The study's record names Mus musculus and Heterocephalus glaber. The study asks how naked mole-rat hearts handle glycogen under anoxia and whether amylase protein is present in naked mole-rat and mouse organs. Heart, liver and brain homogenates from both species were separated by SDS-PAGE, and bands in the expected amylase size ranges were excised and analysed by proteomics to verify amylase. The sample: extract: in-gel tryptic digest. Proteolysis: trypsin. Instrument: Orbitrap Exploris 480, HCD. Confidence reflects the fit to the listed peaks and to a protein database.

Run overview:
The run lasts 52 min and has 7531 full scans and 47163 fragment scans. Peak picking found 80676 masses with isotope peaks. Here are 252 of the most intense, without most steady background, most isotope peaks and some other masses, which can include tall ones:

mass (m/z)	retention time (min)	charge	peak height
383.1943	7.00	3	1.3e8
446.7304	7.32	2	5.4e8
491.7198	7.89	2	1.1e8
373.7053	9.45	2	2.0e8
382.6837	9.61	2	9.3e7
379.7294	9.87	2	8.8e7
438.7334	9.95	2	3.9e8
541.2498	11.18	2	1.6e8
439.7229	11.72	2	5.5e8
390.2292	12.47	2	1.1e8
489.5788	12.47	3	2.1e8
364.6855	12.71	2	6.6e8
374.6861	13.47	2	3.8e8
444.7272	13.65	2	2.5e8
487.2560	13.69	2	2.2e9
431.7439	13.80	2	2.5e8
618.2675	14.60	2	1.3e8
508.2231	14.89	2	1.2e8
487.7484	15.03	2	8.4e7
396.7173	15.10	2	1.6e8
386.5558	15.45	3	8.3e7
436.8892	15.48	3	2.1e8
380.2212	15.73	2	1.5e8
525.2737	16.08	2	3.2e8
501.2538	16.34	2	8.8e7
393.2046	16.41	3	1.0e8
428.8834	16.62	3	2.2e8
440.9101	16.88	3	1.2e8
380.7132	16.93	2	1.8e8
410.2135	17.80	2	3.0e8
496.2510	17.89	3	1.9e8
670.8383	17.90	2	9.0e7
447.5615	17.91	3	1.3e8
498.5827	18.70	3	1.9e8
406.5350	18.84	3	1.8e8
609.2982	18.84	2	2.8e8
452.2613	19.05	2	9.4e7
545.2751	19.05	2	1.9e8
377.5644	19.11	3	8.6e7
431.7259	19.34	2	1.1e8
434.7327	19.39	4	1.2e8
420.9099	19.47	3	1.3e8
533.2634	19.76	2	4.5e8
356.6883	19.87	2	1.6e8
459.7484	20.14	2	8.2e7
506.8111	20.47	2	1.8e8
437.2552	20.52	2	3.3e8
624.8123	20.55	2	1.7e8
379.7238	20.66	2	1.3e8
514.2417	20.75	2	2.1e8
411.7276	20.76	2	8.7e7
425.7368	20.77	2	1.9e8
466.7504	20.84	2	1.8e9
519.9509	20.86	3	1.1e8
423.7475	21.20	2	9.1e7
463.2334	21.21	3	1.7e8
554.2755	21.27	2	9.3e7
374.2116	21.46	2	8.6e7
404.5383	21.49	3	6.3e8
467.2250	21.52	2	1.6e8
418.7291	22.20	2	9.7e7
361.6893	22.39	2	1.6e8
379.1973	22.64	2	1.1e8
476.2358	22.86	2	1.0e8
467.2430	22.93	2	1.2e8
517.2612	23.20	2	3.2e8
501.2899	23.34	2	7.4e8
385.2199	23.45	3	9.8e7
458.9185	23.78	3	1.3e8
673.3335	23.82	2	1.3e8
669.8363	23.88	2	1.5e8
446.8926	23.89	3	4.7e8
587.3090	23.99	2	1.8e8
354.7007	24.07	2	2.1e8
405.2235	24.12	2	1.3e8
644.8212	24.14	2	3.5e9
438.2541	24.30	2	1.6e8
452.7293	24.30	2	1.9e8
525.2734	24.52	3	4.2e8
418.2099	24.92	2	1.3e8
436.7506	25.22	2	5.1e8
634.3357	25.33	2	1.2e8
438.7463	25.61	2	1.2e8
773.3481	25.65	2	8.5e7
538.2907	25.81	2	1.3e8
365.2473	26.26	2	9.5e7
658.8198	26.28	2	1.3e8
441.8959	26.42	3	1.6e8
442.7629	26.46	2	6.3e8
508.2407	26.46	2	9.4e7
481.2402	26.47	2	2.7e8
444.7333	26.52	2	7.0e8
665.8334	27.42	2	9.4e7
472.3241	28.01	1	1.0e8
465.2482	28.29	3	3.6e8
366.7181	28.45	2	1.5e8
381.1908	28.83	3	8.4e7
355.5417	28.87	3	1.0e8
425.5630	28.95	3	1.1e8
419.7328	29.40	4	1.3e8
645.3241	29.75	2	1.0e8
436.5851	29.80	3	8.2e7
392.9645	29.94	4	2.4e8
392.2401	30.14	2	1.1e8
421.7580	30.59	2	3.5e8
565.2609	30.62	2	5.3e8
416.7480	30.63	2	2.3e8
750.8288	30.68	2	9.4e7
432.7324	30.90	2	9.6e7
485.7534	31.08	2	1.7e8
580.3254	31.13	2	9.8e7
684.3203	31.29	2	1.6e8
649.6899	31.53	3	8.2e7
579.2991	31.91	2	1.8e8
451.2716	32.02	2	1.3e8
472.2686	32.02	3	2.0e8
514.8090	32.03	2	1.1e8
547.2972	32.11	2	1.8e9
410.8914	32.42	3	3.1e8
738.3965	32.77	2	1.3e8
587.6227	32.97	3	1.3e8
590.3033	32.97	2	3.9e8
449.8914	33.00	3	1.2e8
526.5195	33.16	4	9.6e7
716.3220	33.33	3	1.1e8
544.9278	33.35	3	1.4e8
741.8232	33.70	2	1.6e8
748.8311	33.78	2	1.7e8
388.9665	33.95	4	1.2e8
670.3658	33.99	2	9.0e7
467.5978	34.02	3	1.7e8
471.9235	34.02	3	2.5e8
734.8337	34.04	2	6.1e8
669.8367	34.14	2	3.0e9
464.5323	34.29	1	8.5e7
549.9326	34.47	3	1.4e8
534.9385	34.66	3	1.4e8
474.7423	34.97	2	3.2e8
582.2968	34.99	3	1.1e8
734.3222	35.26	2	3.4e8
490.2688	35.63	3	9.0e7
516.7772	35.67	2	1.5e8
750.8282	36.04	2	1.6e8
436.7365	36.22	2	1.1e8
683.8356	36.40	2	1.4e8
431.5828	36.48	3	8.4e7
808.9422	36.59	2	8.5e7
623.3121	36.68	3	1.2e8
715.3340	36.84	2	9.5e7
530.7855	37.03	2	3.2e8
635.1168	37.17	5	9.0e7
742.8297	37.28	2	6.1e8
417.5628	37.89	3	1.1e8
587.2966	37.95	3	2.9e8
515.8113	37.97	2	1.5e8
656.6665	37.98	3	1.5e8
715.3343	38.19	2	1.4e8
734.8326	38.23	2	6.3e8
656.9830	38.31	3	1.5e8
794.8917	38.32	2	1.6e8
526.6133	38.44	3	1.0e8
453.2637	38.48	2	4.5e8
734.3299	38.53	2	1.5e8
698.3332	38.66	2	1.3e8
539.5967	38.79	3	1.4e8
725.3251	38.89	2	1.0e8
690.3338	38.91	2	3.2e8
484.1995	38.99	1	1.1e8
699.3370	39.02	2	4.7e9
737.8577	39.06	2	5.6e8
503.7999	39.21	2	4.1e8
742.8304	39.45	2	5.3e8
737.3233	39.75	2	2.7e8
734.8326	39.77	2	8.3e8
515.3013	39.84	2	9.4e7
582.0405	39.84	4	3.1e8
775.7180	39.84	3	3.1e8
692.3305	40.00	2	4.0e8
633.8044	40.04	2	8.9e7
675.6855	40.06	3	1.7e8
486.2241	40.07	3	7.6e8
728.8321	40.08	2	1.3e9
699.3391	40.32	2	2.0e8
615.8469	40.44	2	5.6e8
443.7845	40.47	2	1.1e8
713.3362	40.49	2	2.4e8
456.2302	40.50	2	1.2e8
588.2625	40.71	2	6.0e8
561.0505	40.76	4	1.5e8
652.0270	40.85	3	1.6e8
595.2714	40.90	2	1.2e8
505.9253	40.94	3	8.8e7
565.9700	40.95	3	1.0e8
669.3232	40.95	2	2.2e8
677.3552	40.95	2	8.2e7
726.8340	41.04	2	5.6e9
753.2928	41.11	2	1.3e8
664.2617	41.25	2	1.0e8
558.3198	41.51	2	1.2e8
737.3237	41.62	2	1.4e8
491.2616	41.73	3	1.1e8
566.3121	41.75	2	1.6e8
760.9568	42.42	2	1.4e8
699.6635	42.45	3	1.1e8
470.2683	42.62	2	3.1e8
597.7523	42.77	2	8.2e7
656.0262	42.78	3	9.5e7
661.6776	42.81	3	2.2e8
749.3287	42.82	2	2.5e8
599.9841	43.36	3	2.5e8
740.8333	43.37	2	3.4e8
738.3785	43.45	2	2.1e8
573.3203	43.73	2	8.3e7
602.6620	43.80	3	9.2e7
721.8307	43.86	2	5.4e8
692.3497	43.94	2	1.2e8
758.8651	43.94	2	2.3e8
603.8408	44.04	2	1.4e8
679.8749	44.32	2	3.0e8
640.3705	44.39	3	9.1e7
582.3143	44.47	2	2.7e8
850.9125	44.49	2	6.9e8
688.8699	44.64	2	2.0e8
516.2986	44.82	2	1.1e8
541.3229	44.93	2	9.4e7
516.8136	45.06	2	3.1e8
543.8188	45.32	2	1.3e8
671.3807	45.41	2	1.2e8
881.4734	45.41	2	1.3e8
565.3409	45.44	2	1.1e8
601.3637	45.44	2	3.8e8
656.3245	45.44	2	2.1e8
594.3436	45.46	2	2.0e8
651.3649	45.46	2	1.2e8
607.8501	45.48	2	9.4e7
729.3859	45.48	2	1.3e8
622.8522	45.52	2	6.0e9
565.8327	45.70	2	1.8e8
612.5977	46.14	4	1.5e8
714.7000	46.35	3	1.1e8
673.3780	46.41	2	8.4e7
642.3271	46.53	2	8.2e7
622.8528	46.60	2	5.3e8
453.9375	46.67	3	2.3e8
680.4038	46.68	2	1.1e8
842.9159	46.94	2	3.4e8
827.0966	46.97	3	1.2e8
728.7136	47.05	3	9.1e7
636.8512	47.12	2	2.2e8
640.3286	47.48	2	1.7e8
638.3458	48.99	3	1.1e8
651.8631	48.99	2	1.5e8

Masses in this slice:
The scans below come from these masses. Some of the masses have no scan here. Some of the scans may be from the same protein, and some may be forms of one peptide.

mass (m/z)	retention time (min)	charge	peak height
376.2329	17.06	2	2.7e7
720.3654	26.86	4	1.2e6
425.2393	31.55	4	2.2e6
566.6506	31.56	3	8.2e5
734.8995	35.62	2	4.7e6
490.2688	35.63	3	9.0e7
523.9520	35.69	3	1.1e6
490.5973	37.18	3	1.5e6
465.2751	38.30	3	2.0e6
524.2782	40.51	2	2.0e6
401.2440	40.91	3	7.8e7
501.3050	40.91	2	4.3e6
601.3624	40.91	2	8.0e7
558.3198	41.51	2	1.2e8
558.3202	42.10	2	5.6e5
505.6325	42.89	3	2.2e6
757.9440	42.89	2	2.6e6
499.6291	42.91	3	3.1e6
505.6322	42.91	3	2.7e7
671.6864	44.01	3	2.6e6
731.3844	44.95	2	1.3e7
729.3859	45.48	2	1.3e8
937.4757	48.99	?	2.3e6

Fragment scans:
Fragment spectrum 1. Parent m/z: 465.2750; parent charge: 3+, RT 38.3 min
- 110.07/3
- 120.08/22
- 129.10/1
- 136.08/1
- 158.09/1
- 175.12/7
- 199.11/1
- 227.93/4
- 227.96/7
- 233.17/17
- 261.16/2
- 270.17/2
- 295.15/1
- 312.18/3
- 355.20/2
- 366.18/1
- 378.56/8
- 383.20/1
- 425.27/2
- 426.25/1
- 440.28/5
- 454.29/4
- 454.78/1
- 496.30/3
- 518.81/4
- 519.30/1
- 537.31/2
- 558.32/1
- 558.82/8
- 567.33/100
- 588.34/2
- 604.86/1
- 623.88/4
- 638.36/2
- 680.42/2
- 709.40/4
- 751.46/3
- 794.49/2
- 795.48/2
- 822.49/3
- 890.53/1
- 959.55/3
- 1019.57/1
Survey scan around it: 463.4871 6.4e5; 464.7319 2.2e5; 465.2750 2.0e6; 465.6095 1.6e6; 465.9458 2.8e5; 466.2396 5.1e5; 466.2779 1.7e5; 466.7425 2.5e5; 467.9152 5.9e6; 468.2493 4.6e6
Labelled peaks: {"y1": 175.12, "y2": 312.18, "y3": 425.27, "y4": 496.30, "y5": 567.33, "y6": 680.42, "y7": 751.46, "y8++": 454.29, "y9++": 518.81, "y10+++": 378.56, "y11++": 623.88, "b2": 261.16, "y1-NH3": 158.09, "y2-NH3": 295.15, "y8-NH3": 890.53, "y9-NH3": 1019.57, "y10-H2O++": 558.32, "y10-NH3++": 558.82, "a2": 233.17, "int(PER)": 383.20, "int(PERALA)": 638.36, "immonium H": 110.07, "immonium F": 120.08}
Likeliest peptide: FLPERALAAIHR
Estimated confidence: 0.99
Protein: 17beta-estradiol 17-dehydrogenase (HSD17B13, A0A0P6JTJ2, Heterocephalus glaber)

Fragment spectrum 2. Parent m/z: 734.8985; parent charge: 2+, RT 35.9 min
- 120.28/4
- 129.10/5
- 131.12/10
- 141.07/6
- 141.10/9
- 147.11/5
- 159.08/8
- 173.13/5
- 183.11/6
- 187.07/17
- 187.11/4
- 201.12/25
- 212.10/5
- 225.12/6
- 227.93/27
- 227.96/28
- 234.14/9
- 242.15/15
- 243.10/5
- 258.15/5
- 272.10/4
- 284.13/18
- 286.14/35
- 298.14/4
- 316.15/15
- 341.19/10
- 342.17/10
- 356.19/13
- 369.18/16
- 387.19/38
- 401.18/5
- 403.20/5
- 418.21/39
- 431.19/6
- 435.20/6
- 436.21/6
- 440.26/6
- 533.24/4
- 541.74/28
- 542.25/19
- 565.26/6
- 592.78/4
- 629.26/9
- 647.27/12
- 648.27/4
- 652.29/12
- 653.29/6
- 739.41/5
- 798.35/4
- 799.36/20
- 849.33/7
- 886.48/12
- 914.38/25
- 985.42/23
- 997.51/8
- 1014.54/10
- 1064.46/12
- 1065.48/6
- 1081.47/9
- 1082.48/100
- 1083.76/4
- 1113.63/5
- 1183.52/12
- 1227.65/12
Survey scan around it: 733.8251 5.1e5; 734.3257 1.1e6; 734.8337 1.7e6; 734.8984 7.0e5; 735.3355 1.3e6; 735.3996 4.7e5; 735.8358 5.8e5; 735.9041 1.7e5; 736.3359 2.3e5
Labelled peaks: {"y1": 147.11, "y3": 341.19, "y4": 440.26, "y7": 739.41, "y8": 886.48, "y9": 1014.54, "y11": 1227.65, "b2": 242.15, "b3": 356.19, "y1-H2O": 129.10, "y9-NH3": 997.51, "b2-NH3": 225.12}
Likeliest peptide: IQNVQFEAVVGHK
Estimated confidence: 0.90
Protein: 17beta-estradiol 17-dehydrogenase (HSD17B13, A0A0P6JTJ2, Heterocephalus glaber)

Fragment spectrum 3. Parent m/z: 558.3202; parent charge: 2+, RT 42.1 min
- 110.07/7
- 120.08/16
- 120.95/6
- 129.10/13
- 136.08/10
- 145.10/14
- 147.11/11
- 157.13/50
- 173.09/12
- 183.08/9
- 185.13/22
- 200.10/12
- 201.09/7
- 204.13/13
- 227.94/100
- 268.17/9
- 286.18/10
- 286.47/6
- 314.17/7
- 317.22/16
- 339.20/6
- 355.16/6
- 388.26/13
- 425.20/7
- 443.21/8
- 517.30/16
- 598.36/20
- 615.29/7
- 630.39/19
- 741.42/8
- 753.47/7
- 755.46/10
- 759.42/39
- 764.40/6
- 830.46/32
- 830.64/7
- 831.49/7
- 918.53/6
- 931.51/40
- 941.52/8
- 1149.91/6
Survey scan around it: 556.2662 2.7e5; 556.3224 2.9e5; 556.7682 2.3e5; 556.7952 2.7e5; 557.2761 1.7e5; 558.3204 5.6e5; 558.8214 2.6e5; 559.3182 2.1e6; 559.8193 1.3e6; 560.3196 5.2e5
Labelled peaks: {"y1": 147.11, "y2": 204.13, "y3": 317.22, "y4": 388.26, "y5": 517.30, "y6": 630.39, "y7": 759.42, "y8": 830.46, "y9": 931.51, "b2": 185.13, "b3": 286.18, "y1-H2O": 129.10, "y7-H2O": 741.42, "b3-H2O": 268.17, "b4-H2O": 339.20, "a2": 157.13, "int(TA-CO)": 145.10, "int(TA)": 173.09, "int(AE-H2O)": 183.08, "int(AE)": 201.09, "int(AEL)": 314.17, "int(AELE)": 443.21}
Likeliest peptide: ALTAELEALGK
Estimated confidence: 0.99
Protein: 17beta-estradiol 17-dehydrogenase (HSD17B13, A0A0P6JTJ2, Heterocephalus glaber)

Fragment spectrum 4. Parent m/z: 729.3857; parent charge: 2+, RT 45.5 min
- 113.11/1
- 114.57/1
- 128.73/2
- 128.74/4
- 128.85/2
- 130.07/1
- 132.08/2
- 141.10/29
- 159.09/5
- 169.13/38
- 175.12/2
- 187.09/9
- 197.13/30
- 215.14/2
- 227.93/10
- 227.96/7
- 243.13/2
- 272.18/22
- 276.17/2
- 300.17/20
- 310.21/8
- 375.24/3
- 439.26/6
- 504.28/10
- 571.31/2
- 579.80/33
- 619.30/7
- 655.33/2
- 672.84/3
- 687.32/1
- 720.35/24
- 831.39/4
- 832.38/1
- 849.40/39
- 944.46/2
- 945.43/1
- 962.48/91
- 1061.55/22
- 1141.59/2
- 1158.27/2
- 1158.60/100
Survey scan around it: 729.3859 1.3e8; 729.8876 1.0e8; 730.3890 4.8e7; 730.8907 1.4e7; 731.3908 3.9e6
Labelled peaks: {"y1": 175.12, "y2": 276.17, "y3": 375.24, "y4": 504.28, "y6": 720.35, "y7": 849.40, "y8": 962.48, "y9": 1061.55, "y10": 1158.60, "y10++": 579.80, "y11++": 672.84, "b2": 300.17, "y7-H2O": 831.39, "y8-H2O": 944.46, "a2": 272.18, "int(PV-CO)": 169.13, "int(PV)": 197.13, "int(LE-CO)": 215.14, "int(LE)": 243.13, "int(PVL)": 310.21, "int(PVLE)": 439.26, "int(PVLETD)": 655.33, "immonium W": 159.09}
Likeliest peptide: LWPVLETDEVTR
Estimated confidence: 0.99
Protein: 17beta-estradiol 17-dehydrogenase (HSD17B13, A0A0P6JTJ2, Heterocephalus glaber)

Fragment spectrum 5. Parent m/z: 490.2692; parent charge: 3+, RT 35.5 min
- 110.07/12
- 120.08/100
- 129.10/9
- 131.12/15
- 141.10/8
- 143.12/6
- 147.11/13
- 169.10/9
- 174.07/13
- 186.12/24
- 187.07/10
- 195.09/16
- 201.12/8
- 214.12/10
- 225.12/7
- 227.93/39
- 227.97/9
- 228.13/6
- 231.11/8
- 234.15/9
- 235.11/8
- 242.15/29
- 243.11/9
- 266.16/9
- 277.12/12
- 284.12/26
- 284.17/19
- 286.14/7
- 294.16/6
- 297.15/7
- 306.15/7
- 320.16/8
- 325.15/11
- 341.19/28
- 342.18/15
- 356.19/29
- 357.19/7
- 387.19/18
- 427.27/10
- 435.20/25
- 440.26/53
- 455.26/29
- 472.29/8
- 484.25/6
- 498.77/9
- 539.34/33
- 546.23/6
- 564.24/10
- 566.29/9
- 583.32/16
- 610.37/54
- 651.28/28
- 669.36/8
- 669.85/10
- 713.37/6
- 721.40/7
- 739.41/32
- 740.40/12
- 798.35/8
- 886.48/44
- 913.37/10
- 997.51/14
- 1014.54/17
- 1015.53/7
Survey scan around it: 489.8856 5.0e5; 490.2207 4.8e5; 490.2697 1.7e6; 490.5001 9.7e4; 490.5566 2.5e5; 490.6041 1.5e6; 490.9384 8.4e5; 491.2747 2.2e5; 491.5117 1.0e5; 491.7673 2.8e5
Same neutral mass as scan 2, at another charge and at about the same time. Recurring here: that scan's b2, b3, y1, y3, y4, y7, y8 and y9.
Labelled peaks: {"y1": 147.11, "y2": 284.17, "y3": 341.19, "y4": 440.26, "y5": 539.34, "y6": 610.37, "y7": 739.41, "y8": 886.48, "y9": 1014.54, "b2": 242.15, "b3": 356.19, "b4": 455.26, "b5": 583.32, "y1-H2O": 129.10, "y2-H2O": 266.16, "y7-H2O": 721.40, "y9-NH3": 997.51, "y9-H2O++": 498.77, "y12-H2O++": 669.36, "y12-NH3++": 669.85, "b2-NH3": 225.12, "b5-NH3": 566.29, "b6-NH3": 713.37, "a4": 427.27, "int(NV-CO)": 186.12, "int(GH)": 195.09, "int(NV)": 214.12, "int(VQ)": 228.13, "int(QN)": 243.11, "int(FE)": 277.12, "int(VGH)": 294.16, "int(QNV)": 342.18, "immonium H": 110.07, "immonium F": 120.08}
Likeliest peptide: IQNVQFEAVVGHK
Estimated confidence: 0.99
Protein: 17beta-estradiol 17-dehydrogenase (HSD17B13, A0A0P6JTJ2, Heterocephalus glaber)

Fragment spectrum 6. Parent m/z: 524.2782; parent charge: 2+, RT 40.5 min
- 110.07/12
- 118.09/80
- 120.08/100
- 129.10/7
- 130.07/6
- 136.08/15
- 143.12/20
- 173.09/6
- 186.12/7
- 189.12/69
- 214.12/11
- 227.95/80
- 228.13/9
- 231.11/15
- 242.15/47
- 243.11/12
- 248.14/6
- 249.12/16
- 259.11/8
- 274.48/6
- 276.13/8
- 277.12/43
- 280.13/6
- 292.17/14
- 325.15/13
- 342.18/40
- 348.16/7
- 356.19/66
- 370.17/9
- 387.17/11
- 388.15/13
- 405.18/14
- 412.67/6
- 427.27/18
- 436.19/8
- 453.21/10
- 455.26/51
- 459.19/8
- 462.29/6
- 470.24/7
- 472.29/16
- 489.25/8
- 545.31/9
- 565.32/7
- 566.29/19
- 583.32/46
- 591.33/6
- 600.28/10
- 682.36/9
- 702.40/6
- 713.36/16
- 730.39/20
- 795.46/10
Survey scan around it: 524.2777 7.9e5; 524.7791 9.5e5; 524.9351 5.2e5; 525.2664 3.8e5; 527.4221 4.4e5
Relative to scan 5, this peptide measures about 421.24 Da lighter. Recurring here: that scan's b2, b3, b4 and b5. Shifted by that mass: that scan's y5 to 118.09 (y1 here), y6 to 189.12 (y2 here).
Labelled peaks: {"y1": 118.09, "y2": 189.12, "b2": 242.15, "b3": 356.19, "b4": 455.26, "b5": 583.32, "b6": 730.39, "b5-H2O": 565.32, "b5-NH3": 566.29, "b6-NH3": 713.36, "a4": 427.27, "int(NV-CO)": 186.12, "int(NV)": 214.12, "int(VQ)": 228.13, "int(QN)": 243.11, "int(QF-CO)": 248.14, "int(FE-CO)": 249.12, "int(FE-H2O)": 259.11, "int(QF)": 276.13, "int(FE)": 277.12, "int(QNV)": 342.18, "int(FEA)": 348.16, "int(QFE-H2O)": 387.17, "int(QFE)": 405.18, "int(NVQF)": 489.25, "immonium F": 120.08}
Likeliest peptide: IQNVQFEAV
Estimated confidence: 0.99
Protein: 17beta-estradiol 17-dehydrogenase (HSD17B13, A0A0P6JTJ2, Heterocephalus glaber)

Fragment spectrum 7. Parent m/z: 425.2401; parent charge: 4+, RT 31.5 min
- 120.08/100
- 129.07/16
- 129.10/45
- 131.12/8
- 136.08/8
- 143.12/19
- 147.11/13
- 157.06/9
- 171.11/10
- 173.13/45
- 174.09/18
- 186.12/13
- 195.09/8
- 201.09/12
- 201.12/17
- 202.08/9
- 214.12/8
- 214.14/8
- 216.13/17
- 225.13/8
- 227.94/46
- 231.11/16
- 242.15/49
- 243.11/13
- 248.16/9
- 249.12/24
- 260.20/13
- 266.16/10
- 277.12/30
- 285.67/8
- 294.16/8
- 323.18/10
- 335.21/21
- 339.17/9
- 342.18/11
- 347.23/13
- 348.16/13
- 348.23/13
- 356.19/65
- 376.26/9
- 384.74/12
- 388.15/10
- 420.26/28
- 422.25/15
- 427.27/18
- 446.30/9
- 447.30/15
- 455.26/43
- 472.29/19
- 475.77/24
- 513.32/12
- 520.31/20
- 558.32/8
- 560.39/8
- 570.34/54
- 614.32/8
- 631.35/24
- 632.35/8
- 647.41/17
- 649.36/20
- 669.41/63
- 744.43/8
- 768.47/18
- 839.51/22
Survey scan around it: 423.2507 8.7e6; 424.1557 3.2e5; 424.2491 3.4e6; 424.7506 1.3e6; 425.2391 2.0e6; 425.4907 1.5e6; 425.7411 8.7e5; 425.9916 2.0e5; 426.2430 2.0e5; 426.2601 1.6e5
Against scan 5, this peptide measures about 229.15 Da heavier. Shared peaks include that scan's b2, b3, b4 and y1. Moved by the same mass: scan 5's y2 to 513.32 (y4 here), y3 to 570.34 (y5 here), y4 to 669.41 (y6 here), y5 to 768.47 (y7 here), y6 to 839.51 (y8 here).
Labelled peaks: {"y1": 147.11, "y2": 248.16, "y3": 376.26, "y4": 513.32, "y5": 570.34, "y5++": 285.67, "y6": 669.41, "y6++": 335.21, "y7": 768.47, "y7++": 384.74, "y8": 839.51, "y8++": 420.26, "y10++": 558.32, "b2": 242.15, "b3": 356.19, "b4": 455.26, "y1-H2O": 129.10, "y9-H2O++": 475.77, "b2-NH3": 225.13, "b3-NH3": 339.17, "a4": 427.27, "int(AV-CO)": 143.12, "int(AV)": 171.11, "int(GH)": 195.09, "int(EA)": 201.09, "int(QN)": 243.11, "int(FE-CO)": 249.12, "int(HK)": 266.16, "int(FE)": 277.12, "int(VGH)": 294.16, "int(GHK)": 323.18, "int(QNV)": 342.18, "int(FEA)": 348.16, "int(VGHK)": 422.25, "immonium F": 120.08}
Likeliest peptide: IQNVQFEAVVGHKTK
Estimated confidence: 0.99
Protein: 17beta-estradiol 17-dehydrogenase (HSD17B13, A0A0P6JTJ2, Heterocephalus glaber)

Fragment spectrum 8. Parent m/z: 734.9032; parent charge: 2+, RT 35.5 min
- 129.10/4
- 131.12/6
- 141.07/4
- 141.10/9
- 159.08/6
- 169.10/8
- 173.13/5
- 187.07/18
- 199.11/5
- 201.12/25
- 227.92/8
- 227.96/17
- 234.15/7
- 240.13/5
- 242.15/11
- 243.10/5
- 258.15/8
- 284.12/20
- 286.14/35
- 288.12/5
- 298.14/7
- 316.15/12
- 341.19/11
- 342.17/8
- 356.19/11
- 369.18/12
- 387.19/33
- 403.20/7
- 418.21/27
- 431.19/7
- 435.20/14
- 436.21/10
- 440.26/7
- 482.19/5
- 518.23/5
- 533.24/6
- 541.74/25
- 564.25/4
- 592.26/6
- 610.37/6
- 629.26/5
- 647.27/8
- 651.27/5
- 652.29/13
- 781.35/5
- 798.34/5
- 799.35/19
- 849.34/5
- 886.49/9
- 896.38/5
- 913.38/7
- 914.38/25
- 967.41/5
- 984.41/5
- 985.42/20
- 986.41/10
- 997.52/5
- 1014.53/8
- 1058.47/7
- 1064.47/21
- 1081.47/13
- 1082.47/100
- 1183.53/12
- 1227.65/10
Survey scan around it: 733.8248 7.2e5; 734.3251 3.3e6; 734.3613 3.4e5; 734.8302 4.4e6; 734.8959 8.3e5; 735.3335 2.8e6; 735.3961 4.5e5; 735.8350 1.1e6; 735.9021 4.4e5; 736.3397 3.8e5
The same neutral mass as scan 5, in a different charge state and at about the same time. The peaks in common include that scan's b2, b3, y3, y4, y6, y8 and y9.
Labelled peaks: {"y3": 341.19, "y4": 440.26, "y6": 610.37, "y8": 886.49, "y9": 1014.53, "y11": 1227.65, "b2": 242.15, "b3": 356.19, "y1-H2O": 129.10, "y9-NH3": 997.52}
Likeliest peptide: IQNVQFEAVVGHK
Estimated confidence: 0.90
Protein: 17beta-estradiol 17-dehydrogenase (HSD17B13, A0A0P6JTJ2, Heterocephalus glaber)

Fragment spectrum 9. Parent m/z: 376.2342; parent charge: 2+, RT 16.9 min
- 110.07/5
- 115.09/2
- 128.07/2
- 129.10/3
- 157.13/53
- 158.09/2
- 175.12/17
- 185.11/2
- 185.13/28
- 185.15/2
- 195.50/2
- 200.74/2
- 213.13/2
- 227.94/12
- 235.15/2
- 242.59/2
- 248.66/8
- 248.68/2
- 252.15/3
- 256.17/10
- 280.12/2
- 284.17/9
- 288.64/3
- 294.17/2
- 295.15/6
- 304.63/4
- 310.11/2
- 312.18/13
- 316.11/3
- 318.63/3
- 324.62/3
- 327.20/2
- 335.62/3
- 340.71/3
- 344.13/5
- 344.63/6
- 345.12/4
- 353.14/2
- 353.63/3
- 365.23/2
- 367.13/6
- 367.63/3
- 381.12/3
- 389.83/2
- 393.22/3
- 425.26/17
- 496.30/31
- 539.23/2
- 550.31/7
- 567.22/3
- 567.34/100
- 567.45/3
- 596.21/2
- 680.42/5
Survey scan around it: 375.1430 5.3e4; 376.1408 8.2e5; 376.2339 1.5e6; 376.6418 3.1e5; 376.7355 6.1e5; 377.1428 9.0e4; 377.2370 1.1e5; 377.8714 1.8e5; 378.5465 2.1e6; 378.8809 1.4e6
Against scan 1, this peptide measures about 642.35 Da lighter. Recurring here: scan 1's y1, y2, y3, y4, y5 and y6.
Labelled peaks: {"y1": 175.12, "y2": 312.18, "y3": 425.26, "y4": 496.30, "y4++": 248.66, "y5": 567.34, "y5++": 284.17, "y6": 680.42, "y6++": 340.71, "b2": 185.13, "b3": 256.17, "b4": 327.20, "y1-NH3": 158.09, "y2-H2O": 294.17, "y2-NH3": 295.15, "y5-NH3": 550.31, "a2": 157.13, "int(AAIH)": 393.22, "immonium H": 110.07}
Likeliest peptide: ALAAIHR
Estimated confidence: 0.99
Protein: 17beta-estradiol 17-dehydrogenase (HSD17B13, A0A0P6JTJ2, Heterocephalus glaber)

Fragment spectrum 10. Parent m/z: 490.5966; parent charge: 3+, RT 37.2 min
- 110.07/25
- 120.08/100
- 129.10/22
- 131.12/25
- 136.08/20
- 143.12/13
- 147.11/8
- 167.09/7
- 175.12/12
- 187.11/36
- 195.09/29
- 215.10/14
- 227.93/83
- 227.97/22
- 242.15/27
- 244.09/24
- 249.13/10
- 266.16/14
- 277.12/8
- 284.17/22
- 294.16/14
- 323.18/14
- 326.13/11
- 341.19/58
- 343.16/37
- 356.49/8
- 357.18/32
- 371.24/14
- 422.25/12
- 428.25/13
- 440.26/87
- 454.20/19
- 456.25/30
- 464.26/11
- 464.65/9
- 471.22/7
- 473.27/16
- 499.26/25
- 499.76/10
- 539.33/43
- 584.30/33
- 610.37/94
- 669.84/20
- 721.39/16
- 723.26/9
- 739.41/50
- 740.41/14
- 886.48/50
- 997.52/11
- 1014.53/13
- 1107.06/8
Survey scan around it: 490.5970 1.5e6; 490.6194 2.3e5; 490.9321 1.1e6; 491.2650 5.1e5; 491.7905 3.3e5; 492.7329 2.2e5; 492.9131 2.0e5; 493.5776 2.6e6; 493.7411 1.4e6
Relative to scan 8, this peptide measures about 0.98 Da heavier. Shared peaks include scan 8's b2, y3, y4, y6, y8 and y9. Shifted by that mass: that scan's b3 to 357.18.
Labelled peaks: {"y1": 147.11, "y2": 284.17, "y3": 341.19, "y4": 440.26, "y5": 539.33, "y6": 610.37, "y7": 739.41, "y8": 886.48, "y9": 1014.53, "b2": 242.15, "b3": 357.18, "b4": 456.25, "b5": 584.30, "y1-H2O": 129.10, "y2-H2O": 266.16, "y3-H2O": 323.18, "y4-H2O": 422.25, "y7-H2O": 721.39, "y9-NH3": 997.52, "y9-NH3++": 499.26, "y12-H2O++": 669.84, "a4": 428.25, "int(GH-CO)": 167.09, "int(N(+0.98)V-CO)": 187.11, "int(GH)": 195.09, "int(N(+0.98)V)": 215.10, "int(QN(+0.98))": 244.09, "int(FE)": 277.12, "int(VGH)": 294.16, "int(QN(+0.98)V)": 343.16, "immonium H": 110.07, "immonium F": 120.08}
Likeliest peptide: IQN(+0.98)VQFEAVVGHK
Estimated confidence: 0.95
Protein: 17beta-estradiol 17-dehydrogenase (HSD17B13, A0A0P6JTJ2, Heterocephalus glaber)

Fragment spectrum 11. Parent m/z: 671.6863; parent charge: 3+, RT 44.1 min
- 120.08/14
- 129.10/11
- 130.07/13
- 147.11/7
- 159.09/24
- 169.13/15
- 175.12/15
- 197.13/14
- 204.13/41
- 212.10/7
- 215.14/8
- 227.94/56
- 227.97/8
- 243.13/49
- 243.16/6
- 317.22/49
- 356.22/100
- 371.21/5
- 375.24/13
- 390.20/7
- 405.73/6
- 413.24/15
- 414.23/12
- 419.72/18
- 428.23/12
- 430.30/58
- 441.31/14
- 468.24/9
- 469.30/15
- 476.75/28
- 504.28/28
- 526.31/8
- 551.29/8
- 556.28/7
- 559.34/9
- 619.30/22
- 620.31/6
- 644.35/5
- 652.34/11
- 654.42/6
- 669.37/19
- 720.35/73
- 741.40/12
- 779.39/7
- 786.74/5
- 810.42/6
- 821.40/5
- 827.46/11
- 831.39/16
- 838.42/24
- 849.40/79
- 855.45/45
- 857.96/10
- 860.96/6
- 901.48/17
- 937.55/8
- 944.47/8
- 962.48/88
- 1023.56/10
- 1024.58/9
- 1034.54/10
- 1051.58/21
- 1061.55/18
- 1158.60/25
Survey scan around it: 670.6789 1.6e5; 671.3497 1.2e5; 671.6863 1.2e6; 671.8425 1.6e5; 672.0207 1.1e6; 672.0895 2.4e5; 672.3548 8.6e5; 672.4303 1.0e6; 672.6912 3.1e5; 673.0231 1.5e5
Compared with scan 4, the neutral mass is about 555.28 Da heavier. Recurring here: scan 4's y1, y3, y4, y6, y7, y8, y9 and y10. Moved by the same mass: scan 4's b2 to 855.45 (b7 here).
Labelled peaks: {"y1": 175.12, "y3": 375.24, "y4": 504.28, "y5": 619.30, "y6": 720.35, "y7": 849.40, "y8": 962.48, "y9": 1061.55, "y10": 1158.60, "y14++": 857.96, "y15++": 901.48, "b2": 212.10, "b5": 556.28, "b6": 669.37, "b7": 855.45, "b7++": 428.23, "b8++": 476.75, "b9": 1051.58, "y7-H2O": 831.39, "y8-H2O": 944.47, "b6-NH3": 652.34, "b7-NH3": 838.42, "b8-NH3++": 468.24, "b9-NH3": 1034.54, "a7": 827.46, "int(PV-CO)": 169.13, "int(PV)": 197.13, "int(LE-CO)": 215.14, "int(LE)": 243.13, "int(PSTRLW)": 741.40, "immonium W": 159.09}
Likeliest peptide: NPSTRLWPVLETDEVTR
Estimated confidence: 0.99
Protein: 17beta-estradiol 17-dehydrogenase (HSD17B13, A0A0P6JTJ2, Heterocephalus glaber)

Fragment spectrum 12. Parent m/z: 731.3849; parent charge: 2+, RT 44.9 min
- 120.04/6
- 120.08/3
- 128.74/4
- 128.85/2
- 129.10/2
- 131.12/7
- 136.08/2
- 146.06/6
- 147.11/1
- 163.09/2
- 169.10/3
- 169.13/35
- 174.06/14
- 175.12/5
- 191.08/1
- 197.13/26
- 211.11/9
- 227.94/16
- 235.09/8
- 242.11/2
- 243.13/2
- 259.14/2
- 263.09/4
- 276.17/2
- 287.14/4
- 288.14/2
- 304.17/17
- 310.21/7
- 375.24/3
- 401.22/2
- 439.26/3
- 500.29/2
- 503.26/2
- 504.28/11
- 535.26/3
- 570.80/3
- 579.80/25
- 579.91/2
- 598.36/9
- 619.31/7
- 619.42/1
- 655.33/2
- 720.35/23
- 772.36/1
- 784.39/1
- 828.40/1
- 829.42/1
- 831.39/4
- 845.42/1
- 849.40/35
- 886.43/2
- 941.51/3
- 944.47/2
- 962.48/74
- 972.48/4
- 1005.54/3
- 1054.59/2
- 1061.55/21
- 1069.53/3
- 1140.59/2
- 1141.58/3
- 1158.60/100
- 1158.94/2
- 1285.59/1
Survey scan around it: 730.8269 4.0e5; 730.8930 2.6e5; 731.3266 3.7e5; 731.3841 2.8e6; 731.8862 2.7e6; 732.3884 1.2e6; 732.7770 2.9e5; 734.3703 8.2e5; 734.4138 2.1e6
Compared with scan 4, this peptide measures about 4.00 Da heavier. The peaks in common include that scan's y3, y4, y6, y7, y8, y9, y10 and y10++. Moved by the same mass: scan 4's b2 to 304.17.
Labelled peaks: {"y1": 175.12, "y2": 276.17, "y3": 375.24, "y4": 504.28, "y5": 619.31, "y6": 720.35, "y7": 849.40, "y8": 962.48, "y9": 1061.55, "y10": 1158.60, "y10++": 579.80, "b2": 304.17, "b3": 401.22, "y2-NH3": 259.14, "y7-H2O": 831.39, "y8-H2O": 944.47, "y10-H2O": 1140.59, "y10-NH3": 1141.58, "y10-H2O++": 570.80, "int(PV-CO)": 169.13, "int(PV)": 197.13, "int(LE)": 243.13, "int(PVL)": 310.21, "int(PVLE)": 439.26, "int(PVLETD)": 655.33}
Likeliest peptide: LW(+3.99)PVLETDEVTR
Estimated confidence: 0.85
Protein: 17beta-estradiol 17-dehydrogenase (HSD17B13, A0A0P6JTJ2, Heterocephalus glaber)

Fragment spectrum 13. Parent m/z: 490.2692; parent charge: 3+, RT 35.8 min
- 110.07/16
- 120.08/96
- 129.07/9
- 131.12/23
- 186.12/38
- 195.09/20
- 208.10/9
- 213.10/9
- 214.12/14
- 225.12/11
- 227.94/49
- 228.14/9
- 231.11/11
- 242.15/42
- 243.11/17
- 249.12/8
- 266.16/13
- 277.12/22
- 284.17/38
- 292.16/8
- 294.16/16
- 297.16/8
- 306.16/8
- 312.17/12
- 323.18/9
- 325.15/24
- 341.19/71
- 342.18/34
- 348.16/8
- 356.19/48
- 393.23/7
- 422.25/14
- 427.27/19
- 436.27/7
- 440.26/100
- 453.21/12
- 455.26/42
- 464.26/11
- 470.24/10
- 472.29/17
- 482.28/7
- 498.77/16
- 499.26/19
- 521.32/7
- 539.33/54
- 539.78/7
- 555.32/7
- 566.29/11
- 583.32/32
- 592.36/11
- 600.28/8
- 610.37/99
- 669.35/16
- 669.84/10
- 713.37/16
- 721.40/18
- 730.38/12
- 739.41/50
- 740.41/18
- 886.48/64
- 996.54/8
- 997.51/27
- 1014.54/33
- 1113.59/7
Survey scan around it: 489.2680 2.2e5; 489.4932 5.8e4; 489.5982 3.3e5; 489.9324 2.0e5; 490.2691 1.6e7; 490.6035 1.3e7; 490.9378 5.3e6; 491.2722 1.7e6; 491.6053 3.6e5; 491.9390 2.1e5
The same precursor as scan 5 and at about the same time. Recurring here: that scan's y2, y3, y4, y5, y6, y7, y8 and y9.
Labelled peaks: {"y2": 284.17, "y3": 341.19, "y4": 440.26, "y5": 539.33, "y6": 610.37, "y7": 739.41, "y8": 886.48, "y9": 1014.54, "y10": 1113.59, "b2": 242.15, "b3": 356.19, "b4": 455.26, "b5": 583.32, "b6": 730.38, "y2-H2O": 266.16, "y3-H2O": 323.18, "y4-H2O": 422.25, "y7-H2O": 721.40, "y9-H2O": 996.54, "y9-NH3": 997.51, "y9-H2O++": 498.77, "y9-NH3++": 499.26, "y12-H2O++": 669.35, "y12-NH3++": 669.84, "b2-NH3": 225.12, "b5-NH3": 566.29, "b6-NH3": 713.37, "a4": 427.27, "int(NV-CO)": 186.12, "int(GH)": 195.09, "int(NV)": 214.12, "int(VQ)": 228.14, "int(QN)": 243.11, "int(FE-CO)": 249.12, "int(FE)": 277.12, "int(VGH)": 294.16, "int(QNV)": 342.18, "int(FEA)": 348.16, "int(QNVQ)": 470.24, "immonium H": 110.07, "immonium F": 120.08}
Likeliest peptide: IQNVQFEAVVGHK
Estimated confidence: 0.99
Protein: 17beta-estradiol 17-dehydrogenase (HSD17B13, A0A0P6JTJ2, Heterocephalus glaber)

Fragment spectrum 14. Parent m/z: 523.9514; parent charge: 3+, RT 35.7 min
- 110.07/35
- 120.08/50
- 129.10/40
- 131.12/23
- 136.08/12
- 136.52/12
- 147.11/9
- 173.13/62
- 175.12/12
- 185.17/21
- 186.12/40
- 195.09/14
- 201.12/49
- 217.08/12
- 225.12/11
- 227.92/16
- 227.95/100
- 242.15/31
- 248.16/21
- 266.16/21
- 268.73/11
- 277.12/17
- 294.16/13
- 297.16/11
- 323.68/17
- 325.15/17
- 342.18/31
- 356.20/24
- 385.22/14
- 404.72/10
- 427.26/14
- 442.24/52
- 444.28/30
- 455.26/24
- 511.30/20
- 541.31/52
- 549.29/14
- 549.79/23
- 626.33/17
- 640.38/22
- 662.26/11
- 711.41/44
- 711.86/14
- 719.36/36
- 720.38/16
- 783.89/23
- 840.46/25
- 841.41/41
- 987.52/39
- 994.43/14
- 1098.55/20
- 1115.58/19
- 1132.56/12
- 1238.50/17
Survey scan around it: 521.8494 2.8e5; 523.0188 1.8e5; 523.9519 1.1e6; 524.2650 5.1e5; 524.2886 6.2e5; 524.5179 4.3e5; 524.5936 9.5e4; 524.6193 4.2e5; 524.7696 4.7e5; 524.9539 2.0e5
Relative to scan 8, this peptide measures about 101.04 Da heavier. The peaks in common include that scan's b2 and b3. Moved by the same mass: scan 8's y3 to 442.24 (y4 here), y4 to 541.31 (y5 here), y6 to 711.41 (y7 here), y8 to 987.52 (y9 here), y9 to 1115.58 (y10 here).
Labelled peaks: {"y2": 248.16, "y3": 385.22, "y4": 442.24, "y5": 541.31, "y6": 640.38, "y7": 711.41, "y8": 840.46, "y9": 987.52, "y10": 1115.58, "b2": 242.15, "b3": 356.20, "b4": 455.26, "y10-NH3": 1098.55, "y10-H2O++": 549.29, "y10-NH3++": 549.79, "y13-NH3++": 720.38, "b2-NH3": 225.12, "b7-H2O": 841.41, "a4": 427.26, "int(GH)": 195.09, "int(HK)": 266.16, "int(FE)": 277.12, "int(VGH)": 294.16, "int(QNV)": 342.18, "immonium H": 110.07, "immonium F": 120.08}
Likeliest peptide: IQNVQFEAVVGHKT
Estimated confidence: 0.99
Protein: 17beta-estradiol 17-dehydrogenase (HSD17B13, A0A0P6JTJ2, Heterocephalus glaber)

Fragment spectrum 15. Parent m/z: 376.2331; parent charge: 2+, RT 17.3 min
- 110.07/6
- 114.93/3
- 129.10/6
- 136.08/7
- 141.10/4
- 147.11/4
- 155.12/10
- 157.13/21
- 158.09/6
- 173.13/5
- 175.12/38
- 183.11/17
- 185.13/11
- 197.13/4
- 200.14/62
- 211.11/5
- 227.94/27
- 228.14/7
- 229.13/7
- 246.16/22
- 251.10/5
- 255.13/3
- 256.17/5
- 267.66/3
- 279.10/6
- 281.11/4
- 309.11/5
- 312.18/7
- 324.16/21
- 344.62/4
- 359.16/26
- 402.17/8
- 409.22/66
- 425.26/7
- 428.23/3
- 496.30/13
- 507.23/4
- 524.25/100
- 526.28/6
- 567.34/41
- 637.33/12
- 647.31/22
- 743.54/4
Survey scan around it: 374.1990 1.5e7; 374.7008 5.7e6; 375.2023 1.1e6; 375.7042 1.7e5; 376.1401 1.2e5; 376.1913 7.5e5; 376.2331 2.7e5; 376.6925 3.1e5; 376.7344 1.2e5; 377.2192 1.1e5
Same precursor as scan 9 and at about the same time. The peaks in common include scan 9's b2, b3, y1, y2, y3, y4 and y5.
Labelled peaks: {"y1": 175.12, "y2": 312.18, "y3": 425.26, "y4": 496.30, "y5": 567.34, "b2": 185.13, "b3": 256.17, "y1-NH3": 158.09, "a2": 157.13, "immonium H": 110.07}
Likeliest peptide: ALAAIHR
Estimated confidence: 0.95
Protein: 17beta-estradiol 17-dehydrogenase (HSD17B13, A0A0P6JTJ2, Heterocephalus glaber)

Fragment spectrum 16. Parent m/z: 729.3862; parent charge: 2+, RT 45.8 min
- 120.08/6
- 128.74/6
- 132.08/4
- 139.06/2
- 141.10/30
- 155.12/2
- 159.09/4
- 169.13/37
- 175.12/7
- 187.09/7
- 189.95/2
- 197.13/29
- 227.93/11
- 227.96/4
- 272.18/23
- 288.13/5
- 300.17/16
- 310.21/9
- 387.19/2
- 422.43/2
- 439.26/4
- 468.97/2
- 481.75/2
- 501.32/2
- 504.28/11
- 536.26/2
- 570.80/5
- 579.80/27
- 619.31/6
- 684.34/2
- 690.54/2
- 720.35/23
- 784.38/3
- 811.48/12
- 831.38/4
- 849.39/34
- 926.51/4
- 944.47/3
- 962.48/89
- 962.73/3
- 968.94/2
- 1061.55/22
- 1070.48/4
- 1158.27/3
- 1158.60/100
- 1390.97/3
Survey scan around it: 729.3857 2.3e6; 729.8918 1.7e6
Same precursor as scan 4 and at about the same time. The peaks in common include that scan's y1, y4, y6, y7, y8, y9, y10 and y10++.
Labelled peaks: {"y1": 175.12, "y4": 504.28, "y5": 619.31, "y6": 720.35, "y7": 849.39, "y8": 962.48, "y8++": 481.75, "y9": 1061.55, "y10": 1158.60, "y10++": 579.80, "b2": 300.17, "y7-H2O": 831.38, "y8-H2O": 944.47, "y10-H2O++": 570.80, "a2": 272.18, "int(PV-CO)": 169.13, "int(PV)": 197.13, "int(PVL)": 310.21, "int(PVLE)": 439.26, "immonium W": 159.09}
Likeliest peptide: LWPVLETDEVTR
Estimated confidence: 0.99
Protein: 17beta-estradiol 17-dehydrogenase (HSD17B13, A0A0P6JTJ2, Heterocephalus glaber)

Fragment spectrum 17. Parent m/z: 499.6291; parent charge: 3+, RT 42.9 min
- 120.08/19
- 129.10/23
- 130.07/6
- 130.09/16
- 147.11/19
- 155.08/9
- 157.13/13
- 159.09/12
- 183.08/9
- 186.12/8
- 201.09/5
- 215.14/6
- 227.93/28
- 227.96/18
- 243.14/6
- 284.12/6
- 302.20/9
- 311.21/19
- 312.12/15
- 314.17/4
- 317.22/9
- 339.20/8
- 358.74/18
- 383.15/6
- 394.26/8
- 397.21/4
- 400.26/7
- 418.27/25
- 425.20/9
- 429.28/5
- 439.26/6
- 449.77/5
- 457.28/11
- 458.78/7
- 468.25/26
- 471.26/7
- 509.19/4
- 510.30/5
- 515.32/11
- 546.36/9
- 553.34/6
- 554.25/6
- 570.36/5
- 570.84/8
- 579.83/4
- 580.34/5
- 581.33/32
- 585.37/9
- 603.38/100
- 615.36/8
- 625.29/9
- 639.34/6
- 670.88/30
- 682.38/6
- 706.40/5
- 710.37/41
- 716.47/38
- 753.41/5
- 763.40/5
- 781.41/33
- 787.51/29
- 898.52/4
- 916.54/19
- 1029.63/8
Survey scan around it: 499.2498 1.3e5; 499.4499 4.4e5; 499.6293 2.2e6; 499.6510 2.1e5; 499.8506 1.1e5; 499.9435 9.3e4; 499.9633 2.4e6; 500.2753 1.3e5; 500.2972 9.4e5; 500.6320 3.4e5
Labelled peaks: {"y1": 147.11, "y3": 317.22, "y4": 418.27, "y5": 546.36, "y6": 603.38, "y6++": 302.20, "y7": 716.47, "y7++": 358.74, "y8": 787.51, "y8++": 394.26, "y9": 916.54, "y9++": 458.78, "y10": 1029.63, "y10++": 515.32, "y11++": 579.83, "y12++": 615.36, "b4": 339.20, "b5": 468.25, "b6": 581.33, "b7": 710.37, "b8": 781.41, "y1-H2O": 129.10, "y1-NH3": 130.09, "y4-H2O": 400.26, "y6-H2O": 585.37, "y9-H2O++": 449.77, "y11-H2O++": 570.84, "b8-H2O": 763.40, "a2": 157.13, "a4": 311.21, "a6": 553.34, "a7": 682.38, "a8": 753.41, "int(T(-18.01)A)": 155.08, "int(AE-H2O)": 183.08, "int(GK)": 186.12, "int(AE)": 201.09, "int(EL-CO)": 215.14, "int(EL)": 243.14, "int(T(-18.01)AE)": 284.12, "int(AEL)": 314.17, "int(LT(-18.01)AE)": 397.21, "y11++ M+1": 580.34}
Likeliest peptide: ALT(-18.01)AELEALGKTGIK
Estimated confidence: 0.70
Close rivals: ALTAE(-18.01)LEALGKTGIK, probability 0.20
The peaks do not settle the modification site.
Protein: 17beta-estradiol 17-dehydrogenase (HSD17B13, A0A0P6JTJ2, Heterocephalus glaber)

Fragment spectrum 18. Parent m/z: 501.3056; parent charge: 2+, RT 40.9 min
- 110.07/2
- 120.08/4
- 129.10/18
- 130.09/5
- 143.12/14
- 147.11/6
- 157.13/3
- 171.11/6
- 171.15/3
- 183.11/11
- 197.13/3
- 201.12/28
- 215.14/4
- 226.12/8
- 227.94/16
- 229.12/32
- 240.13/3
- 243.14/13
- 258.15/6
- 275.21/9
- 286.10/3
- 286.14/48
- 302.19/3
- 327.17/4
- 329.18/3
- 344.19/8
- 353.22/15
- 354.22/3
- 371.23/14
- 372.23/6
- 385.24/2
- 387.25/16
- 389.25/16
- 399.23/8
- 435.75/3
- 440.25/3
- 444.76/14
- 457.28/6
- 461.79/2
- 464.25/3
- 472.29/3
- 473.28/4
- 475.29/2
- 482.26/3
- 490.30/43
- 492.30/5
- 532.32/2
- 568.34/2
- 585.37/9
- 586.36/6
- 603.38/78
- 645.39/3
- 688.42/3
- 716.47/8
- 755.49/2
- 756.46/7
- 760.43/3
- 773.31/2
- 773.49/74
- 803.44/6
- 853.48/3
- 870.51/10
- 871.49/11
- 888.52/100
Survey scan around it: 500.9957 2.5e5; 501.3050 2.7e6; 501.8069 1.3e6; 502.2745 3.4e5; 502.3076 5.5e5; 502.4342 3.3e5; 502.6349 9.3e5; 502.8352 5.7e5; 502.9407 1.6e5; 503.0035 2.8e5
Labelled peaks: {"y1": 147.11, "y2": 275.21, "y3": 389.25, "y4": 490.30, "y5": 603.38, "y5++": 302.19, "y6": 716.47, "y7": 773.49, "y7++": 387.25, "y8": 888.52, "y8++": 444.76, "b2": 229.12, "b3": 286.14, "b4": 399.23, "y1-H2O": 129.10, "y1-NH3": 130.09, "y3-NH3": 372.23, "y4-H2O": 472.29, "y4-NH3": 473.28, "y5-H2O": 585.37, "y7-NH3": 756.46, "y8-H2O": 870.51, "y8-NH3": 871.49, "y8-H2O++": 435.75, "a2": 201.12, "a3": 258.15, "a4": 371.23, "parent-H2O++": 492.30, "int(GI-CO)": 143.12, "int(GI)": 171.11, "int(LT-H2O)": 197.13, "int(LT)": 215.14, "int(NK)": 243.14, "int(LTN)": 329.18, "int(TNK)": 344.19, "int(GILT)": 385.24, "int(LTNK)": 457.28}
Likeliest peptide: IDGILTNKK
Estimated confidence: 0.99
Protein: 17beta-estradiol 17-dehydrogenase (HSD17B13, A0A0P6JTJ2, Heterocephalus glaber)

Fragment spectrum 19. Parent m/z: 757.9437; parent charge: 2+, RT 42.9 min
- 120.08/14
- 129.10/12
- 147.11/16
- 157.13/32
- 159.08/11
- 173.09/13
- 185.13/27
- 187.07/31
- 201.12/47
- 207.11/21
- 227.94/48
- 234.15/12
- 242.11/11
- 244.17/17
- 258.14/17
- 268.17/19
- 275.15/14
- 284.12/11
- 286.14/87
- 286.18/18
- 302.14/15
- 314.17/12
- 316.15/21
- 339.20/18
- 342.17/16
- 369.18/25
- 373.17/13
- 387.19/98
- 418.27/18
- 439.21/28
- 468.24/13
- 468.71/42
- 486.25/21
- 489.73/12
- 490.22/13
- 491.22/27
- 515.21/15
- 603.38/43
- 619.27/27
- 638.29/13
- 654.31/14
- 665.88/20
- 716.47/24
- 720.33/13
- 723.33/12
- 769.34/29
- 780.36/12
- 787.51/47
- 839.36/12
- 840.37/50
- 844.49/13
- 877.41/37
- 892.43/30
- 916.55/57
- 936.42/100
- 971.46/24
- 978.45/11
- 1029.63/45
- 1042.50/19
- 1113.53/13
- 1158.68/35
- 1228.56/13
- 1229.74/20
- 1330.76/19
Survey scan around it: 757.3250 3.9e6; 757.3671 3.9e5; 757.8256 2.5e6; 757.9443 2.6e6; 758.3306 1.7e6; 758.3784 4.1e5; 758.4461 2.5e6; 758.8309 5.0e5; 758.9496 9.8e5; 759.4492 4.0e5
Against scan 3, the neutral mass is about 399.25 Da heavier. Shared peaks include that scan's b2, b3 and y1. Moved by the same mass: scan 3's y2 to 603.38 (y6 here), y3 to 716.47 (y7 here), y4 to 787.51 (y8 here), y5 to 916.55 (y9 here), y6 to 1029.63 (y10 here).
Labelled peaks: {"y1": 147.11, "y4": 418.27, "y6": 603.38, "y7": 716.47, "y8": 787.51, "y9": 916.55, "y10": 1029.63, "y11": 1158.68, "y13": 1330.76, "y13++": 665.88, "b2": 185.13, "b3": 286.18, "b5": 486.25, "y1-H2O": 129.10, "b3-H2O": 268.17, "b4-H2O": 339.20, "b5-H2O": 468.24, "a2": 157.13, "int(TAE-H2O)": 284.12, "int(TAE)": 302.14, "int(AEL)": 314.17}
Likeliest peptide: ALTAELEALGKTGIK
Estimated confidence: 0.99
Protein: 17beta-estradiol 17-dehydrogenase (HSD17B13, A0A0P6JTJ2, Heterocephalus glaber)

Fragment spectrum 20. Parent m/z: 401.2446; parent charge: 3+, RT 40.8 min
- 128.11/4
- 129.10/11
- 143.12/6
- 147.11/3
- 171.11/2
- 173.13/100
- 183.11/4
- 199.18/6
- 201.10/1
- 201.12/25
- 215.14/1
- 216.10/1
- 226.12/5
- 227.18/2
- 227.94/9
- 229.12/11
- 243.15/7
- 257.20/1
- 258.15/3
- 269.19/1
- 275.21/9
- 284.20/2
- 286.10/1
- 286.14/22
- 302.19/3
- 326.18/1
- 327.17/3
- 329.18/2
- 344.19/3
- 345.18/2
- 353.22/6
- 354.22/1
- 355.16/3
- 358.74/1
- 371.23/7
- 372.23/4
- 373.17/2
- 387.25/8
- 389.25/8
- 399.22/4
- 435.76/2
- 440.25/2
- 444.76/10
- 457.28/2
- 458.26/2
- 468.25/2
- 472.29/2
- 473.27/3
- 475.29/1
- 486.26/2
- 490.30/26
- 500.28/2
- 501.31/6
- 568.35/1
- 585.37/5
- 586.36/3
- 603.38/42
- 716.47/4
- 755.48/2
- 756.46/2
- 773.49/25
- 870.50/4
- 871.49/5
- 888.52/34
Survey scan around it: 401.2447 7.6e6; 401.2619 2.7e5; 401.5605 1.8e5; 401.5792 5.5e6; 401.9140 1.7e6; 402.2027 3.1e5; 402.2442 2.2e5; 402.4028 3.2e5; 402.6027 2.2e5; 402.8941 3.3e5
Compared with scan 18, the neutral mass is about 200.12 Da heavier. The two peak together, so the shorter may have broken off the longer in the ion source. Recurring here: scan 18's y4, y5, y5++, y6, y7, y7++, y8 and y8++. Moved by the same mass: scan 18's b3 to 486.26 (b5 here).
Labelled peaks: {"y1": 147.11, "y2": 275.21, "y3": 389.25, "y4": 490.30, "y5": 603.38, "y5++": 302.19, "y6": 716.47, "y6++": 358.74, "y7": 773.49, "y7++": 387.25, "y8": 888.52, "y8++": 444.76, "y9++": 501.31, "b2": 201.12, "b5": 486.26, "y1-H2O": 129.10, "y2-H2O": 257.20, "y3-NH3": 372.23, "y4-H2O": 472.29, "y4-NH3": 473.27, "y5-H2O": 585.37, "y5-NH3": 586.36, "y7-H2O": 755.48, "y7-NH3": 756.46, "y8-H2O": 870.50, "y8-NH3": 871.49, "y8-H2O++": 435.76, "b2-H2O": 183.11, "b5-H2O": 468.25, "a2": 173.13, "a5": 458.26, "int(GI-CO)": 143.12, "int(GI)": 171.11, "int(LI-CO)": 199.18, "int(LT)": 215.14, "int(TN)": 216.10, "int(LI)": 227.18, "int(ID)": 229.12, "int(NK)": 243.15, "int(GIL)": 284.20, "int(IDG)": 286.14, "int(TNK-H2O)": 326.18, "int(LTN)": 329.18, "int(TNK)": 344.19, "int(LIDG)": 399.22, "int(LTNK)": 457.28}
Likeliest peptide: SLIDGILTNKK
Estimated confidence: 0.99
Protein: 17beta-estradiol 17-dehydrogenase (HSD17B13, A0A0P6JTJ2, Heterocephalus glaber)

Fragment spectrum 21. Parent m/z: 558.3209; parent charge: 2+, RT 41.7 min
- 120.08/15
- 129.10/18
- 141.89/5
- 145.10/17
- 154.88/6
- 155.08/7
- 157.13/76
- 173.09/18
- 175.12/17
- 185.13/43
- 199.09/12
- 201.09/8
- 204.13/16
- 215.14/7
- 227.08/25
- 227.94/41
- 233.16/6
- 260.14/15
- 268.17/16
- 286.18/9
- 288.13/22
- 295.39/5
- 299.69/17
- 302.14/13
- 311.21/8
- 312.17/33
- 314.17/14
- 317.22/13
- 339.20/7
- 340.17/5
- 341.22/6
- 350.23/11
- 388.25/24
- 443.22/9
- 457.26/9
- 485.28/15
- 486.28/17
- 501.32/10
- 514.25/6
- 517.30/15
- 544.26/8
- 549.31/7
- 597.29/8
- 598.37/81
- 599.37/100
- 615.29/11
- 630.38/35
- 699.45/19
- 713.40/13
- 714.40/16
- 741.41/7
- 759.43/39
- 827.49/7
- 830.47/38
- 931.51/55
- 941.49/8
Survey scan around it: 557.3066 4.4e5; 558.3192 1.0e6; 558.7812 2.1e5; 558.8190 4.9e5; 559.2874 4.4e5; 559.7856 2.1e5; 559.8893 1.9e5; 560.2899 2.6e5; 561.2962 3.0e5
Same precursor as scan 3 and at about the same time. Recurring here: that scan's y2, y3, y4, y5, y6, y7, y8 and y9.
Labelled peaks: {"y2": 204.13, "y3": 317.22, "y4": 388.25, "y5": 517.30, "y6": 630.38, "y7": 759.43, "y8": 830.47, "y9": 931.51, "b2": 185.13, "b3": 286.18, "y1-H2O": 129.10, "y7-H2O": 741.41, "b3-H2O": 268.17, "b4-H2O": 339.20, "a2": 157.13, "parent-H2O++": 549.31, "int(TAE)": 302.14, "int(AEL)": 314.17, "int(AELE)": 443.22}
Likeliest peptide: ALTAELEALGK
Estimated confidence: 0.99
Protein: 17beta-estradiol 17-dehydrogenase (HSD17B13, A0A0P6JTJ2, Heterocephalus glaber)

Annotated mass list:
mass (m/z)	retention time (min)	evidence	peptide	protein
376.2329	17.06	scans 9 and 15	ALAAIHR	HSD17B13
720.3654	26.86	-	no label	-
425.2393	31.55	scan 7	IQNVQFEAVVGHKTK	HSD17B13
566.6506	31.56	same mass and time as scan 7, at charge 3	IQNVQFEAVVGHKTK	HSD17B13
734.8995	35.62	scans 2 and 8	IQNVQFEAVVGHK	HSD17B13
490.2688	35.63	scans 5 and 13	IQNVQFEAVVGHK	HSD17B13
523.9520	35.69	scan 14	IQNVQFEAVVGHKT	HSD17B13
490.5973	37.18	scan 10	IQN(+0.98)VQFEAVVGHK	HSD17B13
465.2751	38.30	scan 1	FLPERALAAIHR	HSD17B13
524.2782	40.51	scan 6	IQNVQFEAV	HSD17B13
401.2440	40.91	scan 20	SLIDGILTNKK	HSD17B13
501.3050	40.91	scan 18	IDGILTNKK	HSD17B13
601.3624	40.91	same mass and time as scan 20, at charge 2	SLIDGILTNKK	HSD17B13
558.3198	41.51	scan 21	ALTAELEALGK	HSD17B13
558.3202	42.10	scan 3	ALTAELEALGK	HSD17B13
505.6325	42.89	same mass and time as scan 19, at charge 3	ALTAELEALGKTGIK	HSD17B13
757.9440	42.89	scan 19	ALTAELEALGKTGIK	HSD17B13
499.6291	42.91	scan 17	ALT(-18.01)AELEALGKTGIK (site uncertain)	HSD17B13
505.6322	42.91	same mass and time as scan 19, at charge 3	ALTAELEALGKTGIK	HSD17B13
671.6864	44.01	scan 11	NPSTRLWPVLETDEVTR	HSD17B13
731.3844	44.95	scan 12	LW(+3.99)PVLETDEVTR	HSD17B13
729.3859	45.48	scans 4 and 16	LWPVLETDEVTR	HSD17B13
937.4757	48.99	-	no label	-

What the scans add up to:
- Scans 1, 2, 3, 4, 5, 6, 7, 8, 9, 10, 11, 12, 13, 14, 15, 16, 17, 18, 19, 20 and 21: 12 peptides of 17beta-estradiol 17-dehydrogenase (HSD17B13, A0A0P6JTJ2, Heterocephalus glaber). These scans cover residues 198-212, 228-255 and 272-298 of its 300 residues.